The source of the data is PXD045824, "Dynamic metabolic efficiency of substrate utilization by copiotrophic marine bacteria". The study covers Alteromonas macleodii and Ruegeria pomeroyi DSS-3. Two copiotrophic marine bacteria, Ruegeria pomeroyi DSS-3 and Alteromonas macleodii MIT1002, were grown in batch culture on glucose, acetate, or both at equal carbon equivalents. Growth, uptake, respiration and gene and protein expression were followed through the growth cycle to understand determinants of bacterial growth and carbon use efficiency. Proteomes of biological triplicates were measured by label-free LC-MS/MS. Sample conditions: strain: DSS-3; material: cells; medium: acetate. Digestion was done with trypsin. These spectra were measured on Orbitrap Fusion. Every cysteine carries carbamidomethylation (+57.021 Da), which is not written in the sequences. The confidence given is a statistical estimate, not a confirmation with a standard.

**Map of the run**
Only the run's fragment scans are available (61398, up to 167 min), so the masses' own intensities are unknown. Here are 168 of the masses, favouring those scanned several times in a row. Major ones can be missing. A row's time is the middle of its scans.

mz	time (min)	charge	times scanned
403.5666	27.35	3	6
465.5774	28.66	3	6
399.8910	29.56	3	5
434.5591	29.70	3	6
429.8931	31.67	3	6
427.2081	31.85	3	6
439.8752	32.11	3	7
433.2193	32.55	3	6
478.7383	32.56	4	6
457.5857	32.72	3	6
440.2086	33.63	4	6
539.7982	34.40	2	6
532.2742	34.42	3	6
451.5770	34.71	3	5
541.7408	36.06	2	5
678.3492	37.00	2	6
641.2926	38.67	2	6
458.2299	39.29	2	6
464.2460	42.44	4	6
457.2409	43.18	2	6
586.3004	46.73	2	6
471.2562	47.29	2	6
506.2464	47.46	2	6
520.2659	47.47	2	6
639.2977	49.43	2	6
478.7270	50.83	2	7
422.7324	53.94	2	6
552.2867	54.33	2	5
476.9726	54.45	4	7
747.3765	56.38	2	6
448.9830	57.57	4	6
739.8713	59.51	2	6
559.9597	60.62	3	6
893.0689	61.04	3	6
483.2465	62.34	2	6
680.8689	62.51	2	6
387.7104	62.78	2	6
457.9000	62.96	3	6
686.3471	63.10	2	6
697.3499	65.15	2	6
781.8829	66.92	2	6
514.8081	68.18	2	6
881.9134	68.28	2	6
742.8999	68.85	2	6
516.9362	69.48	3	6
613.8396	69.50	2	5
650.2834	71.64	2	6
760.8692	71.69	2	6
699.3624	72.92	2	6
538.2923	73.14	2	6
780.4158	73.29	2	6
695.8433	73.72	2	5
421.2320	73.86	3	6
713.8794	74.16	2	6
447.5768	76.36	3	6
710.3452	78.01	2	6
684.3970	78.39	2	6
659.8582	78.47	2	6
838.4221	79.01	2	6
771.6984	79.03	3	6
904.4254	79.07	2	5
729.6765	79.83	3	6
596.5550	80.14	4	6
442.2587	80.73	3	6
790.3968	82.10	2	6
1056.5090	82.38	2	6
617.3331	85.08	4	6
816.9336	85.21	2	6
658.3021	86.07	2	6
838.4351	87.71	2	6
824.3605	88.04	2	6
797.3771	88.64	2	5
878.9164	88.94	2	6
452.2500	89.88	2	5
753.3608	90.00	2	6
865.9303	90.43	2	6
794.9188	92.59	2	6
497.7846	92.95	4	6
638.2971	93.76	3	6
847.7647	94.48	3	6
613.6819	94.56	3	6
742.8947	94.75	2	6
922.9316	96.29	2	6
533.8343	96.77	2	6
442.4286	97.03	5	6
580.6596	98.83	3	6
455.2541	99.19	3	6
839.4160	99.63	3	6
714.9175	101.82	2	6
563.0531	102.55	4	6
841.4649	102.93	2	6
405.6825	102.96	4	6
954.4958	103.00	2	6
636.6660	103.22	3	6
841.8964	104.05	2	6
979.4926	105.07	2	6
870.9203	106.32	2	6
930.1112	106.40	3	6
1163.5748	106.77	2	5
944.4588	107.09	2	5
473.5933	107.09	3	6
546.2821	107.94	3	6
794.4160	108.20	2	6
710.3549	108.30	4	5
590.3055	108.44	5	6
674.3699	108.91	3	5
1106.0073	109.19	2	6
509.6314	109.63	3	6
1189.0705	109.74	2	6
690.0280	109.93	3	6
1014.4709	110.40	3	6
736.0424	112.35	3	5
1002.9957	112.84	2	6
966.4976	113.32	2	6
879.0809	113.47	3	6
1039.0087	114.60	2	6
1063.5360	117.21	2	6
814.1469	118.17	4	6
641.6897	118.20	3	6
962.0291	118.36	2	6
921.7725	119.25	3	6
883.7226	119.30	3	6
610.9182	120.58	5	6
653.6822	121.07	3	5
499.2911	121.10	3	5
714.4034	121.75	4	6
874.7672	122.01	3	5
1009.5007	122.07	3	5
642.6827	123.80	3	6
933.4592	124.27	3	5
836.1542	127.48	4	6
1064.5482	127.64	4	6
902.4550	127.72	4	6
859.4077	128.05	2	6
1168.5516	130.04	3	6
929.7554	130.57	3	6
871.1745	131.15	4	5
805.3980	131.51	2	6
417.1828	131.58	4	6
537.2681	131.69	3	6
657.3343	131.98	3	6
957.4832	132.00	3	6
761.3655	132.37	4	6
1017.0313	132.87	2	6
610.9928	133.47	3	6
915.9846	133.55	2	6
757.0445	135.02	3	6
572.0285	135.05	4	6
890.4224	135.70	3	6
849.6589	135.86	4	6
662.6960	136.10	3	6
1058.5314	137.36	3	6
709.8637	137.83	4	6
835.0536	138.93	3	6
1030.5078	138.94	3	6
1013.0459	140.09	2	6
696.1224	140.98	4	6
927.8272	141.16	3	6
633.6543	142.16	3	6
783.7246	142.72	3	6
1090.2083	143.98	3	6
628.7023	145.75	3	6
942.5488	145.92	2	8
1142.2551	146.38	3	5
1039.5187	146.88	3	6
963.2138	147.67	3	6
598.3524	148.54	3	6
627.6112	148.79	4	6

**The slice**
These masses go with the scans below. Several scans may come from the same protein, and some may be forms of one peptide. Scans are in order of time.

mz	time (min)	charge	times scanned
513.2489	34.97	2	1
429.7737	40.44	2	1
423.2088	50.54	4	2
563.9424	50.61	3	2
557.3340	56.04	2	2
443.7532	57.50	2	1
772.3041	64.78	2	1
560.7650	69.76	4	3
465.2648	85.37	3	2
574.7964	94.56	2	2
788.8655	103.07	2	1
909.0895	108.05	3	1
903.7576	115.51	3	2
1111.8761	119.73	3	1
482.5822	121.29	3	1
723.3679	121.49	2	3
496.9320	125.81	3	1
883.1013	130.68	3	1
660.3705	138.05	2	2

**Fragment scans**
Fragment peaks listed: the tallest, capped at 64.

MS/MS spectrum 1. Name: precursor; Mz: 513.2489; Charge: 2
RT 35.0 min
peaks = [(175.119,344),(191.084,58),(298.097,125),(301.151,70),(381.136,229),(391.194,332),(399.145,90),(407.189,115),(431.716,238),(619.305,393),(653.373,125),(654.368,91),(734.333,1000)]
Annotated peaks: y1 175.119 | y3 391.194 | y5 619.305 | y6 734.333 | y7²⁺ 431.716 | b3 407.189 | y5-H2O²⁺ 301.151
Candidate sequences: {"YKDLDTDR": 0.99}
Protein: Dihydroxy-acid dehydratase (ilvD, Q5LN98)

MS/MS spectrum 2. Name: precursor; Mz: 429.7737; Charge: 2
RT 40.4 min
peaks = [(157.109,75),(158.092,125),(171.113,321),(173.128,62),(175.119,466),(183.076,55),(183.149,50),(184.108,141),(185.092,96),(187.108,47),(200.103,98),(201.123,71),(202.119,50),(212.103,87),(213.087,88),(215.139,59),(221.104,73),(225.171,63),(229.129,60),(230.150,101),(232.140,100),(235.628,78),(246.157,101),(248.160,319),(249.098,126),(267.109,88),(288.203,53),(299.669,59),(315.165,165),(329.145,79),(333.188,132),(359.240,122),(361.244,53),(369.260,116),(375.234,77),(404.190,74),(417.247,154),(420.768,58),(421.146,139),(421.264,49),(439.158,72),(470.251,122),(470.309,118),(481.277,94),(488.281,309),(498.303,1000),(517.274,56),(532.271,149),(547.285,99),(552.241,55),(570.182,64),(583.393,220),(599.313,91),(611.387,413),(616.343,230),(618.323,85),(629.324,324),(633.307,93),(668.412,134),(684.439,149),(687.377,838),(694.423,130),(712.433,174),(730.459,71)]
Annotated peaks: y2 248.160 | y3 361.244 | b3 369.260 | b4 498.303 | b5 611.387 | b6 712.433 | y2-H2O 230.150 | b4-NH3 481.277 | b6-H2O 694.423 | a4 470.309 | a5 583.393 | a6 684.439 | parent-H2O²⁺ 420.768 | parent-NH3²⁺ 421.264
Candidate sequences: {"RIVEITK": 0.90}
Protein: Dihydroxy-acid dehydratase (ilvD, Q5LN98)
Probable co-eluting peptide: EHGDLSENAEYHSAR [z=4] - y1 175.119 | y2 246.157 | b2 267.109 | y3 333.188 | b4 439.158 | b5 552.241 | y5 633.307

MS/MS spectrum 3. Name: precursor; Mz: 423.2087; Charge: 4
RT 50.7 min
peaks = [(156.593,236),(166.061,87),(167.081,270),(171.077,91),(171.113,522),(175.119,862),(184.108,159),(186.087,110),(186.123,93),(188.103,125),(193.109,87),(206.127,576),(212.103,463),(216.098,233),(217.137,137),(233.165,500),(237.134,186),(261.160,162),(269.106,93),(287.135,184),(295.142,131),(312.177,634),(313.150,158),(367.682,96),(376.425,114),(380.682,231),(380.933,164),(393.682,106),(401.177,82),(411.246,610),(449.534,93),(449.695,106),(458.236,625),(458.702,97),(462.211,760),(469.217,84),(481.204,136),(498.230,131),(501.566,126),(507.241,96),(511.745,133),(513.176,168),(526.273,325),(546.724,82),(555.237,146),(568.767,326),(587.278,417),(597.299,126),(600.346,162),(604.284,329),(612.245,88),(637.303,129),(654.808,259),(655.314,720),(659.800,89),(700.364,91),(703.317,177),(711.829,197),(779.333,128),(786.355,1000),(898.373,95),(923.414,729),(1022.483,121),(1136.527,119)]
Annotated peaks: y1 175.119 | y2 312.177 | y2²⁺ 156.593 | y3 411.246 | y3²⁺ 206.127 | y4 526.273 | y5 655.314 | y6 786.355 | y6²⁺ 393.682 | y7 923.414 | y7²⁺ 462.211 | y8 1022.483 | y8²⁺ 511.745 | y9 1136.527 | y9²⁺ 568.767 | y10²⁺ 604.284 | y11²⁺ 654.808 | y12²⁺ 711.829 | y13³⁺ 507.241 | y13⁴⁺ 380.682 | b2 171.113 | y5-H2O 637.303 | y12-NH3²⁺ 703.317 | internal PN-CO 184.108 | internal AN 186.087 | internal NT-CO 188.103 | internal PN 212.103 | internal NT 216.098 | internal VH 237.134 | internal HM 269.106 | internal NTA 287.135 | internal PNT-H2O 295.142 | internal PNT 313.150 | internal NTAN 401.177 | internal EDVH 481.204 | internal PNTAN 498.230 | internal HMED 513.176 | internal PNTANV 597.299 | y13⁴⁺ iso1 380.933
Candidate sequences: {"VAPNTANVHMEDVHR": 0.99}
Protein: Dihydroxy-acid dehydratase (ilvD, Q5LN98)

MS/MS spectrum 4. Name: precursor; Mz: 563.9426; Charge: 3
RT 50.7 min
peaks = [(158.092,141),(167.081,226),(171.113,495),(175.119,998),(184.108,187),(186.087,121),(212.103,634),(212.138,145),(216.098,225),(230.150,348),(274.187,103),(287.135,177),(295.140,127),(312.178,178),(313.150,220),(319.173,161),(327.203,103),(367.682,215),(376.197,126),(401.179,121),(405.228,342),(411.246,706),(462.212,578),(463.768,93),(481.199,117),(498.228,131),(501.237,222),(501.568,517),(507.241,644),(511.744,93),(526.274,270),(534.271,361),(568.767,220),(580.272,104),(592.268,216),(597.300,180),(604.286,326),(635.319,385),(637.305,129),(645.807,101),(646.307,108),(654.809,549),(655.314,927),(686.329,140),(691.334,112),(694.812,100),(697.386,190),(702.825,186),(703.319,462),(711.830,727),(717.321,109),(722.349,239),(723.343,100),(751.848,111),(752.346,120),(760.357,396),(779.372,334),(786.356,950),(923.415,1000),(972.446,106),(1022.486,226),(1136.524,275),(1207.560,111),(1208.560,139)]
Same neutral mass as scan 3, at another charge and at about the same time. The peaks in common include scan 3's y8, y8²⁺, y9, y9²⁺, y10²⁺, y11²⁺, y12²⁺ and y13³⁺.
Annotated peaks: y1 175.119 | y2 312.178 | y3 411.246 | y4 526.274 | y5 655.314 | y6 786.356 | y7 923.415 | y7²⁺ 462.212 | y8 1022.486 | y8²⁺ 511.744 | y9 1136.524 | y9²⁺ 568.767 | y10 1207.560 | y10²⁺ 604.286 | y11²⁺ 654.809 | y12²⁺ 711.830 | y13²⁺ 760.357 | y13³⁺ 507.241 | b2 171.113 | y1-NH3 158.092 | y5-H2O 637.305 | y11-H2O²⁺ 645.807 | y12-H2O²⁺ 702.825 | y12-NH3²⁺ 703.319 | y13-NH3²⁺ 751.848 | internal PN-CO 184.108 | internal AN 186.087 | internal PN 212.103 | internal NT 216.098 | internal NTA 287.135 | internal PNT-H2O 295.140 | internal PNT 313.150 | internal NTAN 401.179 | internal PNTAN 498.228 | internal PNTANV 597.300 | y11-H2O²⁺ iso1 646.307 | y13-NH3²⁺ iso1 752.346 | y10 iso1 1208.560
Candidate sequences: {"VAPNTANVHMEDVHR": 0.99}
Protein: Dihydroxy-acid dehydratase (ilvD, Q5LN98)

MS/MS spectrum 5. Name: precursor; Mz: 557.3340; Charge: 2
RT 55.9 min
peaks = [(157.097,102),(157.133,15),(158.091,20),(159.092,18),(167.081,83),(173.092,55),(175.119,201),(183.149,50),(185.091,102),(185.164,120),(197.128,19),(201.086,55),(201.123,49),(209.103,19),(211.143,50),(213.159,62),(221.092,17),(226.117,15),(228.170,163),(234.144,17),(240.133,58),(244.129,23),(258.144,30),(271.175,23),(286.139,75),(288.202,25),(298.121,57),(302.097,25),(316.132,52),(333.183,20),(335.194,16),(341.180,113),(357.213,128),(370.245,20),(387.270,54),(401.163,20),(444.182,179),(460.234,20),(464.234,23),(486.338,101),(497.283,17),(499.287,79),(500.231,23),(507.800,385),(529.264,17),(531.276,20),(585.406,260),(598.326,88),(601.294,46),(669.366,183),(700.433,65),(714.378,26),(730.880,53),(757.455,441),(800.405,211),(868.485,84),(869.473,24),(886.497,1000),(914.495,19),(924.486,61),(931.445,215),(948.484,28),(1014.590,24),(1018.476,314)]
Annotated peaks: y1 175.119 | y2 288.202 | y3 387.270 | y4 486.338 | y5 585.406 | y6 700.433 | y7 757.455 | y8 886.497 | y9 1014.590 | y9²⁺ 507.800 | b2 228.170 | b3 357.213 | b5 529.264 | y1-NH3 158.091 | y2-NH3 271.175 | y3-NH3 370.245 | y8-H2O 868.485 | y8-NH3 869.473 | y9-NH3²⁺ 499.287 | b2-NH3 211.143 | internal VI-CO 185.164 | internal VI 213.159 | internal KE-H2O 240.133 | internal KE 258.144 | internal EGD 302.097 | internal EGDV 401.163
Candidate sequences: {"VKEGDVVVIR": 0.99}
Protein: Dihydroxy-acid dehydratase (ilvD, Q5LN98)

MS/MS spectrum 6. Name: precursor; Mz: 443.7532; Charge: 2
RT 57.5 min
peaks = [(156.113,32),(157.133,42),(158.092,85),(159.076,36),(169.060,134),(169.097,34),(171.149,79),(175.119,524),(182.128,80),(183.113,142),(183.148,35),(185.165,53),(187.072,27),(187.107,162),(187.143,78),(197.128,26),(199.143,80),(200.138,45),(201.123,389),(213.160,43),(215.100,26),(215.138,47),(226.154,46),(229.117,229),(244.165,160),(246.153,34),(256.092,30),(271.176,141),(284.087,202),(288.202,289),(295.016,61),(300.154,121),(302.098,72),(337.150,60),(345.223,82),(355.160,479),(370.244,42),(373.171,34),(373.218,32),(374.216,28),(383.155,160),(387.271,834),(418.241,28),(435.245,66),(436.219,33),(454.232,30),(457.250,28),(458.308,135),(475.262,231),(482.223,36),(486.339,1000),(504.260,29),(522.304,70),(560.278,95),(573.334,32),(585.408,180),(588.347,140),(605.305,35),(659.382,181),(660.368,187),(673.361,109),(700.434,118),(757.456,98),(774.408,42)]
Relative to scan 5, this peptide measures about 227.16 Da lighter. The peaks in common include scan 5's y1, y2, y3, y4, y5, y6 and y7. Shifted by that mass: scan 5's b5 to 302.098 (b3 here).
Annotated peaks: y1 175.119 | y2 288.202 | y3 387.271 | y4 486.339 | y5 585.408 | y6 700.434 | y7 757.456 | b2 187.072 | b3 302.098 | y1-NH3 158.092 | y2-NH3 271.176 | y3-NH3 370.244 | b2-H2O 169.060 | b3-H2O 284.087 | b4-H2O 383.155 | b5-H2O 482.223 | a2 159.076 | internal VV-CO 171.149 | internal VI-CO 185.165 | internal VV 199.143 | internal VI 213.160
Candidate sequences: {"EGDVVVIR": 0.99}
Protein: Dihydroxy-acid dehydratase (ilvD, Q5LN98)

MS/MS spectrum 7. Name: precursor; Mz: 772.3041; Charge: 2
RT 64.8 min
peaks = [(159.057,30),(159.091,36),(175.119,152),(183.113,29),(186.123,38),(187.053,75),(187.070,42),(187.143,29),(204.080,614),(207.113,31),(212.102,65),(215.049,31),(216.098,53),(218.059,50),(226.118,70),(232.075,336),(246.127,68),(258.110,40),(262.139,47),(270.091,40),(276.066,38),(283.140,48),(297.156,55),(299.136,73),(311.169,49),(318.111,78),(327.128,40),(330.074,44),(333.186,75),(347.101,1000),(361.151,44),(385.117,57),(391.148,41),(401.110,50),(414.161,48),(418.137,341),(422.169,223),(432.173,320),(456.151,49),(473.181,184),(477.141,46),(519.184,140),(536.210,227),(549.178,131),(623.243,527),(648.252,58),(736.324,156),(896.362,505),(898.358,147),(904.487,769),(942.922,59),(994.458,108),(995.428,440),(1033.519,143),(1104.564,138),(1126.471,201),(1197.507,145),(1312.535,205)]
Annotated peaks: y2 262.139 | y3 422.169 | y4 536.210 | y5 623.243 | y6 736.324 | y7 896.362 | y8 995.428 | y9 1126.471 | y10 1197.507 | y11 1312.535 | b2 232.075 | b3 347.101 | b4 418.137 | b5 549.178 | b6 648.252 | y4-NH3 519.184 | a2 204.080 | internal AD 187.070 | internal ADA 258.110 | internal CD 276.066 | internal DAM 318.111 | internal CIS 361.151 | internal MVC 391.148 | internal SNCD 477.141
Candidate sequences: {"CADAMVCISNCDK": 0.99}
Protein: Dihydroxy-acid dehydratase (ilvD, Q5LN98)

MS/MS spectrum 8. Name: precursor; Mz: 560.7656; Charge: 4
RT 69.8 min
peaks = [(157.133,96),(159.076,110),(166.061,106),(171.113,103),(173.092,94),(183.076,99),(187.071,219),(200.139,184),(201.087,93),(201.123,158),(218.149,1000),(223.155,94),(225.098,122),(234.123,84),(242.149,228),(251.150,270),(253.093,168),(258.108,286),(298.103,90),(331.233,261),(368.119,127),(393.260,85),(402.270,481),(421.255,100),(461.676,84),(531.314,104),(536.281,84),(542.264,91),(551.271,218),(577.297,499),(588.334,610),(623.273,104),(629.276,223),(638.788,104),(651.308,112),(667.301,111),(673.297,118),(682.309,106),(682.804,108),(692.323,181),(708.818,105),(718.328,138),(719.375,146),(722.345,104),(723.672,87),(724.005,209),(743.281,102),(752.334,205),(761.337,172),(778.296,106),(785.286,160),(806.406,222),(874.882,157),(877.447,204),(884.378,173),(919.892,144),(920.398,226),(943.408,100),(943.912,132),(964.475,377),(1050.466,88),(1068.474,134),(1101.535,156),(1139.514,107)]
Annotated peaks: y2 218.149 | y3 331.233 | y4 402.270 | y5 531.314 | y6 588.334 | y7 719.375 | y8 806.406 | y9 877.447 | y10 964.475 | y11 1101.535 | y11²⁺ 551.271 | y17²⁺ 874.882 | y18²⁺ 943.408 | y18³⁺ 629.276 | y21³⁺ 723.672 | b3 242.149 | b7 722.345 | b11 1139.514 | b12²⁺ 638.788 | b13²⁺ 682.309 | b15²⁺ 761.337 | b18²⁺ 919.892 | y2-H2O 200.139 | y2-NH3 201.123 | y11-H2O²⁺ 542.264 | b13-H2O²⁺ 673.297 | b14-H2O²⁺ 708.818 | b15-H2O²⁺ 752.334 | internal GT 159.076 | internal GL 171.113 | internal EA-CO 173.092 | internal EA-H2O 183.076 | internal GE 187.071 | internal EA 201.087 | internal LH-CO 223.155 | internal HS 225.098 | internal LH 251.150 | internal HD 253.093 | internal GEA 258.108 | internal HDD 368.119 | internal GLLH 421.255 | y21³⁺ iso1 724.005 | b18²⁺ iso1 920.398 | y18²⁺ iso1 943.912
Candidate sequences: {"AGLLHDDCGTVHSASMGEAIAK": 0.99}
Protein: Dihydroxy-acid dehydratase (ilvD, Q5LN98)

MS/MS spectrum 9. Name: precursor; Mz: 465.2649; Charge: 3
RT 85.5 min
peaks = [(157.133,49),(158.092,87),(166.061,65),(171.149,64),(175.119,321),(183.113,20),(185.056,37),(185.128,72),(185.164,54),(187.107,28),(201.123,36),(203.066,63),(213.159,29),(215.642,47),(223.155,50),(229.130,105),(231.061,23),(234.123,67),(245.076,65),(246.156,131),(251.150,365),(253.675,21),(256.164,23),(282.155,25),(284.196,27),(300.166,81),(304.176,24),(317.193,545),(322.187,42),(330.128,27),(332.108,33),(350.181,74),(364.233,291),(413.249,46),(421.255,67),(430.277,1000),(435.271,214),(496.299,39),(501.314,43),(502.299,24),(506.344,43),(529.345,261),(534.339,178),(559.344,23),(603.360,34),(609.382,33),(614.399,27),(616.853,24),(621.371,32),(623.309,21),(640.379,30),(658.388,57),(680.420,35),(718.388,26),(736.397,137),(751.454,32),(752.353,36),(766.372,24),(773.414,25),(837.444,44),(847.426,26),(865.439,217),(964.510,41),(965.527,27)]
Annotated peaks: y1 175.119 | y2 246.156 | y3 317.193 | y4 430.277 | y4²⁺ 215.642 | y5 529.345 | y6 658.388 | y7 773.414 | b2 251.150 | b3 364.233 | b4 435.271 | b5 534.339 | b6 621.371 | b7 736.397 | b8 865.439 | b9 964.510 | y1-NH3 158.092 | y2-NH3 229.130 | y3-NH3 300.166 | y4-NH3 413.249 | y6-H2O 640.379 | b6-H2O 603.360 | b7-H2O 718.388 | b8-H2O 847.426 | a2 223.155 | a5 506.344 | a8 837.444 | internal LA-CO 157.133 | internal SD-H2O 185.056 | internal LA 185.128 | internal VL-CO 185.164 | internal VS 187.107 | internal SD 203.066 | internal VL 213.159 | internal DE 245.076 | internal LAA 256.164 | internal LAV 284.196 | internal HLA 322.187 | internal SDE 332.108 | internal HLAV 421.255
Candidate sequences: {"IHLAVSDEVLAAR": 0.99}
Protein: Dihydroxy-acid dehydratase (ilvD, Q5LN98)
Probable co-eluting peptide: VVDDVDAAIAHIR [z=3] - y4 496.299 | y5 609.382 | y6 680.420 | y7 751.454

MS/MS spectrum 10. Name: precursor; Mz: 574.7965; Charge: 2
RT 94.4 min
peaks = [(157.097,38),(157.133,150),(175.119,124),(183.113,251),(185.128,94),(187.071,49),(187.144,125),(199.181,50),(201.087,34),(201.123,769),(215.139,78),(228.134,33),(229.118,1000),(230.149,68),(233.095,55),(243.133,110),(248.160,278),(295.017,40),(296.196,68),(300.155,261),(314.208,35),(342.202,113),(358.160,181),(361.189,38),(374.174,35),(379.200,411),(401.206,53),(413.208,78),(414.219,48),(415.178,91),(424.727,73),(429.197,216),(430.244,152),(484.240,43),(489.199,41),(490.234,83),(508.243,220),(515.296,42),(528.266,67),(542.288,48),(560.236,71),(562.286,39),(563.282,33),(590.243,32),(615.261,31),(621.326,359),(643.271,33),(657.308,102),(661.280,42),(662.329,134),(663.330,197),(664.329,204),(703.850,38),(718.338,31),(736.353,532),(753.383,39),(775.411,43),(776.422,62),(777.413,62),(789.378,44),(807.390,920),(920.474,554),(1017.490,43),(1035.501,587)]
Annotated peaks: y2 248.160 | y3 379.200 | y4 508.243 | y5 621.326 | y6 736.353 | y7 807.390 | y8 920.474 | y9 1035.501 | b2 229.118 | b3 342.202 | b5 528.266 | y2-H2O 230.149 | y3-H2O 361.189 | y4-H2O 490.234 | y6-H2O 718.338 | y7-H2O 789.378 | y9-H2O 1017.490 | a2 201.123 | a3 314.208 | internal IA-CO 157.133 | internal IA 185.128 | internal AD 187.071 | internal LE-CO 215.139 | internal MT 233.095 | internal LE 243.133 | internal DIA 300.155 | internal DLE 358.160 | internal LEM 374.174 | internal DIAD 415.178 | internal ADLE 429.197 | internal DLEM 489.199
Candidate sequences: {"IDIADLEMTK": 0.99}
Protein: Dihydroxy-acid dehydratase (ilvD, Q5LN98)

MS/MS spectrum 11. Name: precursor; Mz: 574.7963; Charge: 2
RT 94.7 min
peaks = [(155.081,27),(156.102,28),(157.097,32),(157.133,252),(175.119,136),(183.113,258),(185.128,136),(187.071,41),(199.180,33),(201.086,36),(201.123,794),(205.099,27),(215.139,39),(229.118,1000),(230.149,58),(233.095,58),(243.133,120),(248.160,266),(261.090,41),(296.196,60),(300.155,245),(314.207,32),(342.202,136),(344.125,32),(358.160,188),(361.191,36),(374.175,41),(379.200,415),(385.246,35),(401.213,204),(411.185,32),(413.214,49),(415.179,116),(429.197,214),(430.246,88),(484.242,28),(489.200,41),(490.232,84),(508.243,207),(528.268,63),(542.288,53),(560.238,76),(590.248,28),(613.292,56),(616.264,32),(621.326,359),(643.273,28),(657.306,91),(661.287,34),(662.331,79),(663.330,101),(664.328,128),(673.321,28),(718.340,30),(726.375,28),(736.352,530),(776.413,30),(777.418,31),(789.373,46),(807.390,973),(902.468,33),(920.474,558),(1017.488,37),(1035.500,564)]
Same precursor as scan 10 and at about the same time. Shared peaks include that scan's y2, y3, y4, y5, y6, y7, y8 and y9.
Annotated peaks: y2 248.160 | y3 379.200 | y4 508.243 | y5 621.326 | y6 736.352 | y7 807.390 | y8 920.474 | y9 1035.500 | b2 229.118 | b3 342.202 | b5 528.268 | y2-H2O 230.149 | y3-H2O 361.191 | y4-H2O 490.232 | y6-H2O 718.340 | y7-H2O 789.373 | y8-H2O 902.468 | y9-H2O 1017.488 | a2 201.123 | a3 314.207 | internal AD 187.071 | internal MT-CO 205.099 | internal LE-CO 215.139 | internal MT 233.095 | internal LE 243.133 | internal EM 261.090 | internal DIA 300.155 | internal DLE 358.160 | internal LEM 374.175 | internal DIAD 415.179 | internal ADLE 429.197 | internal DLEM 489.200
Candidate sequences: {"IDIADLEMTK": 0.99}
Protein: Dihydroxy-acid dehydratase (ilvD, Q5LN98)
Probable co-eluting peptide: AIEVMESVHLPDPER [z=3] - y1 175.119 | b2 185.128 | y3 401.213 | y5 613.292 | b6 673.321 | y6 726.375

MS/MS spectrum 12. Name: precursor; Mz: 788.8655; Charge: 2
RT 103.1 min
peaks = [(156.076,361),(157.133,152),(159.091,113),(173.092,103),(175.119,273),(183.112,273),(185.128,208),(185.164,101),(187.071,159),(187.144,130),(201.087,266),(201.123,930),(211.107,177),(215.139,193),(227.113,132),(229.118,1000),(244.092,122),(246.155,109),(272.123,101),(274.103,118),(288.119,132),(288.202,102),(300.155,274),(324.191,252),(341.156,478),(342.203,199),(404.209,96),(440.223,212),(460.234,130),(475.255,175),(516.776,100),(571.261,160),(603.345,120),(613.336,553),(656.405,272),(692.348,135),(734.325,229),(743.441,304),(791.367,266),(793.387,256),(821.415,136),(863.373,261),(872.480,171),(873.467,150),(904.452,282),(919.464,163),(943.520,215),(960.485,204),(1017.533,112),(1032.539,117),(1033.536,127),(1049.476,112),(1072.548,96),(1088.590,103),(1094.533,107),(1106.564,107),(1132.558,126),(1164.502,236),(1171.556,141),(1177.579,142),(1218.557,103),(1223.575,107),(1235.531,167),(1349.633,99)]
Annotated peaks: y1 156.076 | y2 227.113 | y3 341.156 | y4 440.223 | y5 571.261 | y6 734.325 | y7 863.373 | y9 1049.476 | y10 1164.502 | y11 1235.531 | b2 229.118 | b3 342.203 | b2-H2O 211.107 | b3-H2O 324.191 | b11-H2O 1218.557 | a2 201.123 | internal ADS 274.103 | internal IAD 300.155
Candidate sequences: {"EVIADSVEYMVNAH": 0.99}
Protein: Dihydroxy-acid dehydratase (ilvD, Q5LN98)

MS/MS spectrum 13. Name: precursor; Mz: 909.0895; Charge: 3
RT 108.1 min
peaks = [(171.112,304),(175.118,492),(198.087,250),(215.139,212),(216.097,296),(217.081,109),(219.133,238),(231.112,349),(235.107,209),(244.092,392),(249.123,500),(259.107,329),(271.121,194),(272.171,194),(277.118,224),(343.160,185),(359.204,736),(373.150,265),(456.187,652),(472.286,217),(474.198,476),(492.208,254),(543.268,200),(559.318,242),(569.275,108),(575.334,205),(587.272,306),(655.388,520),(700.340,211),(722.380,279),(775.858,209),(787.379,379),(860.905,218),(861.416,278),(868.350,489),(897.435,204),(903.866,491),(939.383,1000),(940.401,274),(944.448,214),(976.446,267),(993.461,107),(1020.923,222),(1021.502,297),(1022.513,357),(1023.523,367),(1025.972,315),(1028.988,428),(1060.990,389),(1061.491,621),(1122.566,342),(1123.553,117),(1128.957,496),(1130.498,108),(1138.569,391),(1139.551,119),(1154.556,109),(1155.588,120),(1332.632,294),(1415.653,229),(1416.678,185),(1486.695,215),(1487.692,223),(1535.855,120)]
Annotated peaks: y1 175.118 | y3 359.204 | y4 472.286 | y5 559.318 | y6 722.380 | y9 1023.523 | y12 1332.632 | y14²⁺ 775.858 | y16²⁺ 860.905 | y20²⁺ 1060.990 | b2 277.118 | b4 492.208 | y20-CH4SO²⁺ 1028.988 | b2-H2O 259.107 | b3-H2O 373.150 | b4-H2O 474.198 | a2 249.123 | y20²⁺ iso1 1061.491
Candidate sequences: {"EFNTIAVDDGIAM(+15.99)GHDGMLYSLPSR": 0.99}
Protein: Dihydroxy-acid dehydratase (ilvD, Q5LN98)

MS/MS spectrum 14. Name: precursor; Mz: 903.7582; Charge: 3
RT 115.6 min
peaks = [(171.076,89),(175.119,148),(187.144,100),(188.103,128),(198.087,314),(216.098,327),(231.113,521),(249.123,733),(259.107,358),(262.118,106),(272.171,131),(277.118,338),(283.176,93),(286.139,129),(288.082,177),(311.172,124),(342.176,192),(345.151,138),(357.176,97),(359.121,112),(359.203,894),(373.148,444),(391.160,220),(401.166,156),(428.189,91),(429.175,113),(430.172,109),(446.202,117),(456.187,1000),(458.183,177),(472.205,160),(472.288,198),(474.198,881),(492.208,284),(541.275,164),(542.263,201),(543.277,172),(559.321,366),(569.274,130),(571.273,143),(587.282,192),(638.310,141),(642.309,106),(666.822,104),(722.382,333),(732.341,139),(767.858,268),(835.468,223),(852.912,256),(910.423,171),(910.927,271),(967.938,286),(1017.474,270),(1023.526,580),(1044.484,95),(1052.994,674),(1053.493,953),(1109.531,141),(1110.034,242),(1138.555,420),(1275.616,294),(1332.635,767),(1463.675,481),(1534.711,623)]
Against scan 13, the neutral mass is about 15.99 Da lighter. Recurring here: scan 13's b4, y1, y3, y4, y5, y6, y9 and y12. Moved by the same mass, divided by the ion's charge: that scan's y14²⁺ to 767.858, y16²⁺ to 852.912, y20²⁺ to 1052.994.
Annotated peaks: y1 175.119 | y3 359.203 | y4 472.288 | y5 559.321 | y6 722.382 | y7 835.468 | y9 1023.526 | y10 1138.555 | y11 1275.616 | y11²⁺ 638.310 | y12 1332.635 | y12²⁺ 666.822 | y13 1463.675 | y13²⁺ 732.341 | y14 1534.711 | y14²⁺ 767.858 | y16²⁺ 852.912 | y17²⁺ 910.423 | y18²⁺ 967.938 | y19²⁺ 1017.474 | y20²⁺ 1052.994 | y21²⁺ 1109.531 | b2 277.118 | b3 391.160 | b4 492.208 | y3-NH3 342.176 | y20-NH3²⁺ 1044.484 | b2-H2O 259.107 | b3-H2O 373.148 | b4-H2O 474.198 | b5-H2O 587.282 | a2 249.123 | internal NT-CO 188.103 | internal NT-H2O 198.087 | internal NT 216.098 | internal FN 262.118 | internal AVD 286.139 | internal DDG 288.082 | internal DGIA 357.176 | internal AVDD 401.166 | y17²⁺ iso1 910.927 | y20²⁺ iso1 1053.493 | y21²⁺ iso1 1110.034
Candidate sequences: {"EFNTIAVDDGIAMGHDGMLYSLPSR": 0.99}
Protein: Dihydroxy-acid dehydratase (ilvD, Q5LN98)

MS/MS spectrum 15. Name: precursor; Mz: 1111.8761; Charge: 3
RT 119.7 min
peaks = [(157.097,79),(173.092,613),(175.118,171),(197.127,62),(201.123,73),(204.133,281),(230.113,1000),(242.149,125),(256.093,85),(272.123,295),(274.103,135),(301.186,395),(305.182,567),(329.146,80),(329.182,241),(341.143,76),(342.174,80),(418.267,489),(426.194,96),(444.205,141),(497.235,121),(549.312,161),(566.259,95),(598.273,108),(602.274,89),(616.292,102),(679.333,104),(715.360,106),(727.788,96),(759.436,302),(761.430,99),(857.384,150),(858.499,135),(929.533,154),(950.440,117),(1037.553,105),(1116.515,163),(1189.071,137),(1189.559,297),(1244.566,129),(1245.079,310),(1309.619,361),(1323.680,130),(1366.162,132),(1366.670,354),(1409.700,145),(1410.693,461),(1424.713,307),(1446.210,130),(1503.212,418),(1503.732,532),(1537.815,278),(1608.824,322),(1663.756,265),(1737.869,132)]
Annotated peaks: y2 204.133 | y3 305.182 | y4 418.267 | y7 759.436 | y8 858.499 | y9 929.533 | y14 1503.732 | y15 1663.756 | y17²⁺ 950.440 | y22²⁺ 1189.071 | y24²⁺ 1309.619 | y25²⁺ 1366.162 | y26²⁺ 1409.700 | b2 173.092 | b3 230.113 | b4 329.182 | b5 444.205 | b7 602.274 | b8 715.360 | y4-NH3²⁺ 201.123 | y13-NH3²⁺ 679.333 | y23-NH3²⁺ 1244.566 | b5-H2O 426.194 | b6-H2O 497.235 | a4 301.186 | internal GV 157.097 | internal LQ 242.149 | internal DAS-H2O 256.093 | internal GVD 272.123 | internal DAS 274.103 | internal NNI 342.174 | y23-NH3²⁺ iso1 1245.079 | y25²⁺ iso1 1366.670
Candidate sequences: {"TAGVDASILQFTGTAHVCESQDDAVNNILTGK picked at isotope +1": 0.99}
Protein: Dihydroxy-acid dehydratase (ilvD, Q5LN98)

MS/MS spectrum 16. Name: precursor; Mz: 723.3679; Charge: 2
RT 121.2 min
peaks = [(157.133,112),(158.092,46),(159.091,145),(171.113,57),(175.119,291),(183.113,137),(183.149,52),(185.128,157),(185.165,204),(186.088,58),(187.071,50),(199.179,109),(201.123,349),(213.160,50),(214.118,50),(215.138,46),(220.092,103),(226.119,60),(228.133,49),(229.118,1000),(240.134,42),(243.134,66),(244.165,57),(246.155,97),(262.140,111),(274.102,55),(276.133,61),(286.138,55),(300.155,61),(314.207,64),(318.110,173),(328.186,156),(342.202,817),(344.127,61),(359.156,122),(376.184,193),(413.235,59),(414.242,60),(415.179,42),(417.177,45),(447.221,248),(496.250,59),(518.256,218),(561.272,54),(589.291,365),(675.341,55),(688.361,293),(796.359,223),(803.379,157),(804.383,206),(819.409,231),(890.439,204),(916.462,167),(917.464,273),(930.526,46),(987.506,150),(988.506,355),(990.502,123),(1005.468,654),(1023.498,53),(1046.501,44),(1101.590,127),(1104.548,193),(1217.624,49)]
Annotated peaks: y2 262.140 | y3 376.184 | y4 447.221 | y5 518.256 | y6 589.291 | y7 688.361 | y8 819.409 | y9 890.439 | y10 1005.468 | y11 1104.548 | y12 1217.624 | b2 229.118 | b3 342.202 | y3-NH3 359.156 | a2 201.123 | a3 314.207 | internal AN-CO 158.092 | internal VA 171.113 | internal LV-CO 185.165 | internal AN 186.088 | internal DA 187.071 | internal LV 213.160 | internal AAA 214.118 | internal VDA 286.138 | internal DAM 318.110 | internal DLV 328.186
Candidate sequences: {"IDLVDAMVAAANDK": 0.99}
Protein: Dihydroxy-acid dehydratase (ilvD, Q5LN98)

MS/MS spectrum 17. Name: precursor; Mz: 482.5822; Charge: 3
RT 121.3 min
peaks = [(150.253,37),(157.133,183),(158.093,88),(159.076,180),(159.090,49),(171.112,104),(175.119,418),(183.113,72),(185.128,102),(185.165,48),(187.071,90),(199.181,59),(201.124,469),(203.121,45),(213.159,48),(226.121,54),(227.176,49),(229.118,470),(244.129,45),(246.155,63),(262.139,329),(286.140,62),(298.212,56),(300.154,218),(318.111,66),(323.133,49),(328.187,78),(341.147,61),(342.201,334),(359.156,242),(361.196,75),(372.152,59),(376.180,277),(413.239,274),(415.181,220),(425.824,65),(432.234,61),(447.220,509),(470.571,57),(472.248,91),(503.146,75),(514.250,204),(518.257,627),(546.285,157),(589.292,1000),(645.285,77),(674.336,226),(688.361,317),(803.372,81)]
The same neutral mass as scan 16, in a different charge state and at about the same time. Shared peaks include scan 16's b2, b3, y2, y3, y4, y5, y6 and y7.
Annotated peaks: y2 262.139 | y3 376.180 | y4 447.220 | y5 518.257 | y6 589.292 | y7 688.361 | b2 229.118 | b3 342.201 | y2-H2O 244.129 | y3-NH3 359.156 | a2 201.124 | internal DA-CO 159.076 | internal VA 171.112 | internal LV-CO 185.165 | internal DA 187.071 | internal LV 213.159 | internal VDA 286.140 | internal DAM 318.111 | internal DLV 328.187 | internal AAND 372.152
Candidate sequences: {"IDLVDAMVAAANDK": 0.99}
Protein: Dihydroxy-acid dehydratase (ilvD, Q5LN98)

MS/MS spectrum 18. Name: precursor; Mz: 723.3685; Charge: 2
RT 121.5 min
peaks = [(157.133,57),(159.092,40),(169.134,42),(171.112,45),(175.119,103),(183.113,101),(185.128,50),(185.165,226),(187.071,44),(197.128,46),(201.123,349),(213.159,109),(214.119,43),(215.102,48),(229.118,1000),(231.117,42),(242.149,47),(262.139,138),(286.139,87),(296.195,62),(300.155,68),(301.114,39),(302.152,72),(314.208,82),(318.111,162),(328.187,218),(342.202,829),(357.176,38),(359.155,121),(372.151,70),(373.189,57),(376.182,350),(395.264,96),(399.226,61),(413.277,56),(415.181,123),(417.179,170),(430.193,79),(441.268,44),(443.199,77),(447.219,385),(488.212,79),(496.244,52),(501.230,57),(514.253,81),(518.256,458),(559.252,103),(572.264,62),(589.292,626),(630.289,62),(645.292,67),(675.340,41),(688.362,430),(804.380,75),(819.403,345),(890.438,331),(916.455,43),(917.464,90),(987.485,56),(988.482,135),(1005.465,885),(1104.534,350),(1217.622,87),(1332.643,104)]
Same precursor as scan 16 and at about the same time. Recurring here: scan 16's y5, y6, y7, y8, y9, y10, y11 and y12.
Annotated peaks: y2 262.139 | y3 376.182 | y4 447.219 | y5 518.256 | y6 589.292 | y7 688.362 | y8 819.403 | y9 890.438 | y10 1005.465 | y11 1104.534 | y12 1217.622 | y13 1332.643 | b2 229.118 | b3 342.202 | b4 441.268 | y3-NH3 359.155 | y4-NH3 430.193 | y5-NH3 501.230 | y6-NH3 572.264 | a2 201.123 | a3 314.208 | a4 413.277 | internal VA 171.112 | internal LV-CO 185.165 | internal DA 187.071 | internal LV 213.159 | internal AAA 214.119 | internal VD 215.102 | internal MV 231.117 | internal VAA 242.149 | internal VDA 286.139 | internal AND 301.114 | internal AMV 302.152 | internal DAM 318.111 | internal DLV 328.187 | internal AAND 372.151 | internal AMVA 373.189 | internal LVDA 399.226 | internal VDAM 417.179
Candidate sequences: {"IDLVDAMVAAANDK": 0.99}
Protein: Dihydroxy-acid dehydratase (ilvD, Q5LN98)

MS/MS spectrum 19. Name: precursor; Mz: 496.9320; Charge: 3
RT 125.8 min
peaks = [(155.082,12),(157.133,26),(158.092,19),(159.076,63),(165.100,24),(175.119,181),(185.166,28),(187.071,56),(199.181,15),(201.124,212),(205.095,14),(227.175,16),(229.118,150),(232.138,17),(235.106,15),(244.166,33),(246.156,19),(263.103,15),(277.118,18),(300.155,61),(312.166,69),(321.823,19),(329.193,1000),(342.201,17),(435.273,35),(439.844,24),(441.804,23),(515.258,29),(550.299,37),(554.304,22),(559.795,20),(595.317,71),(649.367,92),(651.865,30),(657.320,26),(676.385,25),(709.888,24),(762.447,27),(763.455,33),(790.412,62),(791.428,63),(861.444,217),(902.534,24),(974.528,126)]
Annotated peaks: no assignments
Candidate sequences: unknown
A peptide near this m/z would explain some peaks: DLLVDFLR [z=2] - y1 175.119 | b2 229.118 | b3 342.201 | y3 435.273 | y4 550.299 | y5 649.367 | y6 762.447

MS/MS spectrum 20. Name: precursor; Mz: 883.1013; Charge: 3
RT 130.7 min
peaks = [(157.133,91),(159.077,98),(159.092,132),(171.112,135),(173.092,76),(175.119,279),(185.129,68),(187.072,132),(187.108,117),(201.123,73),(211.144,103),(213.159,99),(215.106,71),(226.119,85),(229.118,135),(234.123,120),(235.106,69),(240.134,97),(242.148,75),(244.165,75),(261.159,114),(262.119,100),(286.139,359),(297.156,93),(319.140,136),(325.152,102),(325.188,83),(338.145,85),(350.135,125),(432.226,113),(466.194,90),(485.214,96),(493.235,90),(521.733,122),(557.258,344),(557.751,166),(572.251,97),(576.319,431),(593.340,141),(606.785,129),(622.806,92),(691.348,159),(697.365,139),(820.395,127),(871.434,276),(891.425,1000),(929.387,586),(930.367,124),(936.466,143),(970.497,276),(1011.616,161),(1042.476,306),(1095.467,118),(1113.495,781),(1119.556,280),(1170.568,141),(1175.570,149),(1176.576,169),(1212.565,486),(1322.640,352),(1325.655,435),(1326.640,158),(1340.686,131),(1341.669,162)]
Annotated peaks: y5 576.319 | y6 691.348 | y7 820.395 | y8 891.425 | y11 1175.570 | y12 1322.640 | b3 338.145 | b4 485.214 | b5 572.251 | b9 929.387 | b10 1042.476 | b10²⁺ 521.733 | b11 1113.495 | b11²⁺ 557.258 | b12 1212.565 | b12²⁺ 606.785 | b13 1325.655 | b11-H2O 1095.467 | internal LA-CO 157.133 | internal GL 171.112 | internal LA 185.129 | internal VL 213.159 | internal FS 235.106 | internal GLA 242.148 | internal LF 261.159 | internal FGN 319.140 | internal LFGN 432.226 | y11 iso1 1176.576
Candidate sequences: {"EHAFSQDGGLAVLFGNIAEDGCIVK": 0.98}
Protein: Dihydroxy-acid dehydratase (ilvD, Q5LN98)

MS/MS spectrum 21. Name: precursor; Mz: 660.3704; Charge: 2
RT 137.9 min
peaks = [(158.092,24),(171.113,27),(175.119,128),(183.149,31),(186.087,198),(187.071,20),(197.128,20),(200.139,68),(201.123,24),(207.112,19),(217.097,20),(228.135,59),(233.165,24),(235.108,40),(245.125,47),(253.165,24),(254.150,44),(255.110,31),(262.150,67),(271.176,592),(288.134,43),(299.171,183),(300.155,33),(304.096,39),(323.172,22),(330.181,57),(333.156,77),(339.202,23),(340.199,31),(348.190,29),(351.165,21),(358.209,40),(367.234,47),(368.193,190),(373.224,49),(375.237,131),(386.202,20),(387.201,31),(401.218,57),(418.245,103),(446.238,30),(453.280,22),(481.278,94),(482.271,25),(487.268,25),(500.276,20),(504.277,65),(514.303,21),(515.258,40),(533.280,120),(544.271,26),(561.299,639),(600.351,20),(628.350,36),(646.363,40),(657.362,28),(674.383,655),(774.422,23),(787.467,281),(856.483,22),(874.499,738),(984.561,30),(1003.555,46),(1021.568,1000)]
Annotated peaks: y1 175.119 | y2 262.150 | y3 375.237 | y4 504.277 | y5 561.299 | y6 674.383 | y7 787.467 | y8 874.499 | y9 1021.568 | b3 186.087 | b4 299.171 | b5 446.238 | y2-NH3 245.125 | y3-NH3 358.209 | y5-NH3 544.271 | y6-NH3 657.362 | y8-H2O 856.483 | y9-H2O 1003.555 | b6-H2O 515.258 | b7-H2O 628.350 | a3 158.092 | a4 271.176 | a5 418.245 | internal GI 171.113 | internal GE 187.071 | internal SI 201.123 | internal FS-CO 207.112 | internal FS-H2O 217.097 | internal GGI 228.135 | internal FS 235.108 | internal LGE 300.155 | internal IFS-H2O 330.181 | internal IFS 348.190
Candidate sequences: {"AGGIFSILGELSR": 0.99}
Protein: Dihydroxy-acid dehydratase (ilvD, Q5LN98)

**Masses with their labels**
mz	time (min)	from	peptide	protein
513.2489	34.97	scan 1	YKDLDTDR	ilvD
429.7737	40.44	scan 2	RIVEITK	ilvD
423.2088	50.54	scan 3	VAPNTANVHMEDVHR	ilvD
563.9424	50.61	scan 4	VAPNTANVHMEDVHR	ilvD
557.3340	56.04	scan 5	VKEGDVVVIR	ilvD
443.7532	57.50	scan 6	EGDVVVIR	ilvD
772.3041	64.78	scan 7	CADAMVCISNCDK	ilvD
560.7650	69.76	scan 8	AGLLHDDCGTVHSASMGEAIAK	ilvD
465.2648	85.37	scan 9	IHLAVSDEVLAAR	ilvD
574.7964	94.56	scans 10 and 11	IDIADLEMTK	ilvD
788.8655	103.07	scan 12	EVIADSVEYMVNAH	ilvD
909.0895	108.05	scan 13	EFNTIAVDDGIAM(+15.99)GHDGMLYSLPSR	ilvD
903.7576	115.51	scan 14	EFNTIAVDDGIAMGHDGMLYSLPSR	ilvD
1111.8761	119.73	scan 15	TAGVDASILQFTGTAHVCESQDDAVNNILTGK picked at isotope +1	ilvD
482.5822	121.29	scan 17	IDLVDAMVAAANDK	ilvD
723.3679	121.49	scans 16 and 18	IDLVDAMVAAANDK	ilvD
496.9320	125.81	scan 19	no label	-
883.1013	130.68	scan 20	EHAFSQDGGLAVLFGNIAEDGCIVK	ilvD
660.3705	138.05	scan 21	AGGIFSILGELSR	ilvD

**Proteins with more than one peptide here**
- Scans 1, 2, 3, 4, 5, 6, 7, 8, 9, 10, 11, 12, 13, 14, 15, 16, 17, 18, 20 and 21: 15 peptides of Dihydroxy-acid dehydratase (ilvD, Q5LN98). These scans cover residues 73-124, 153-176, 239-245, 315-364, 398-405, 414-480 and 557-569 of its 610 residues.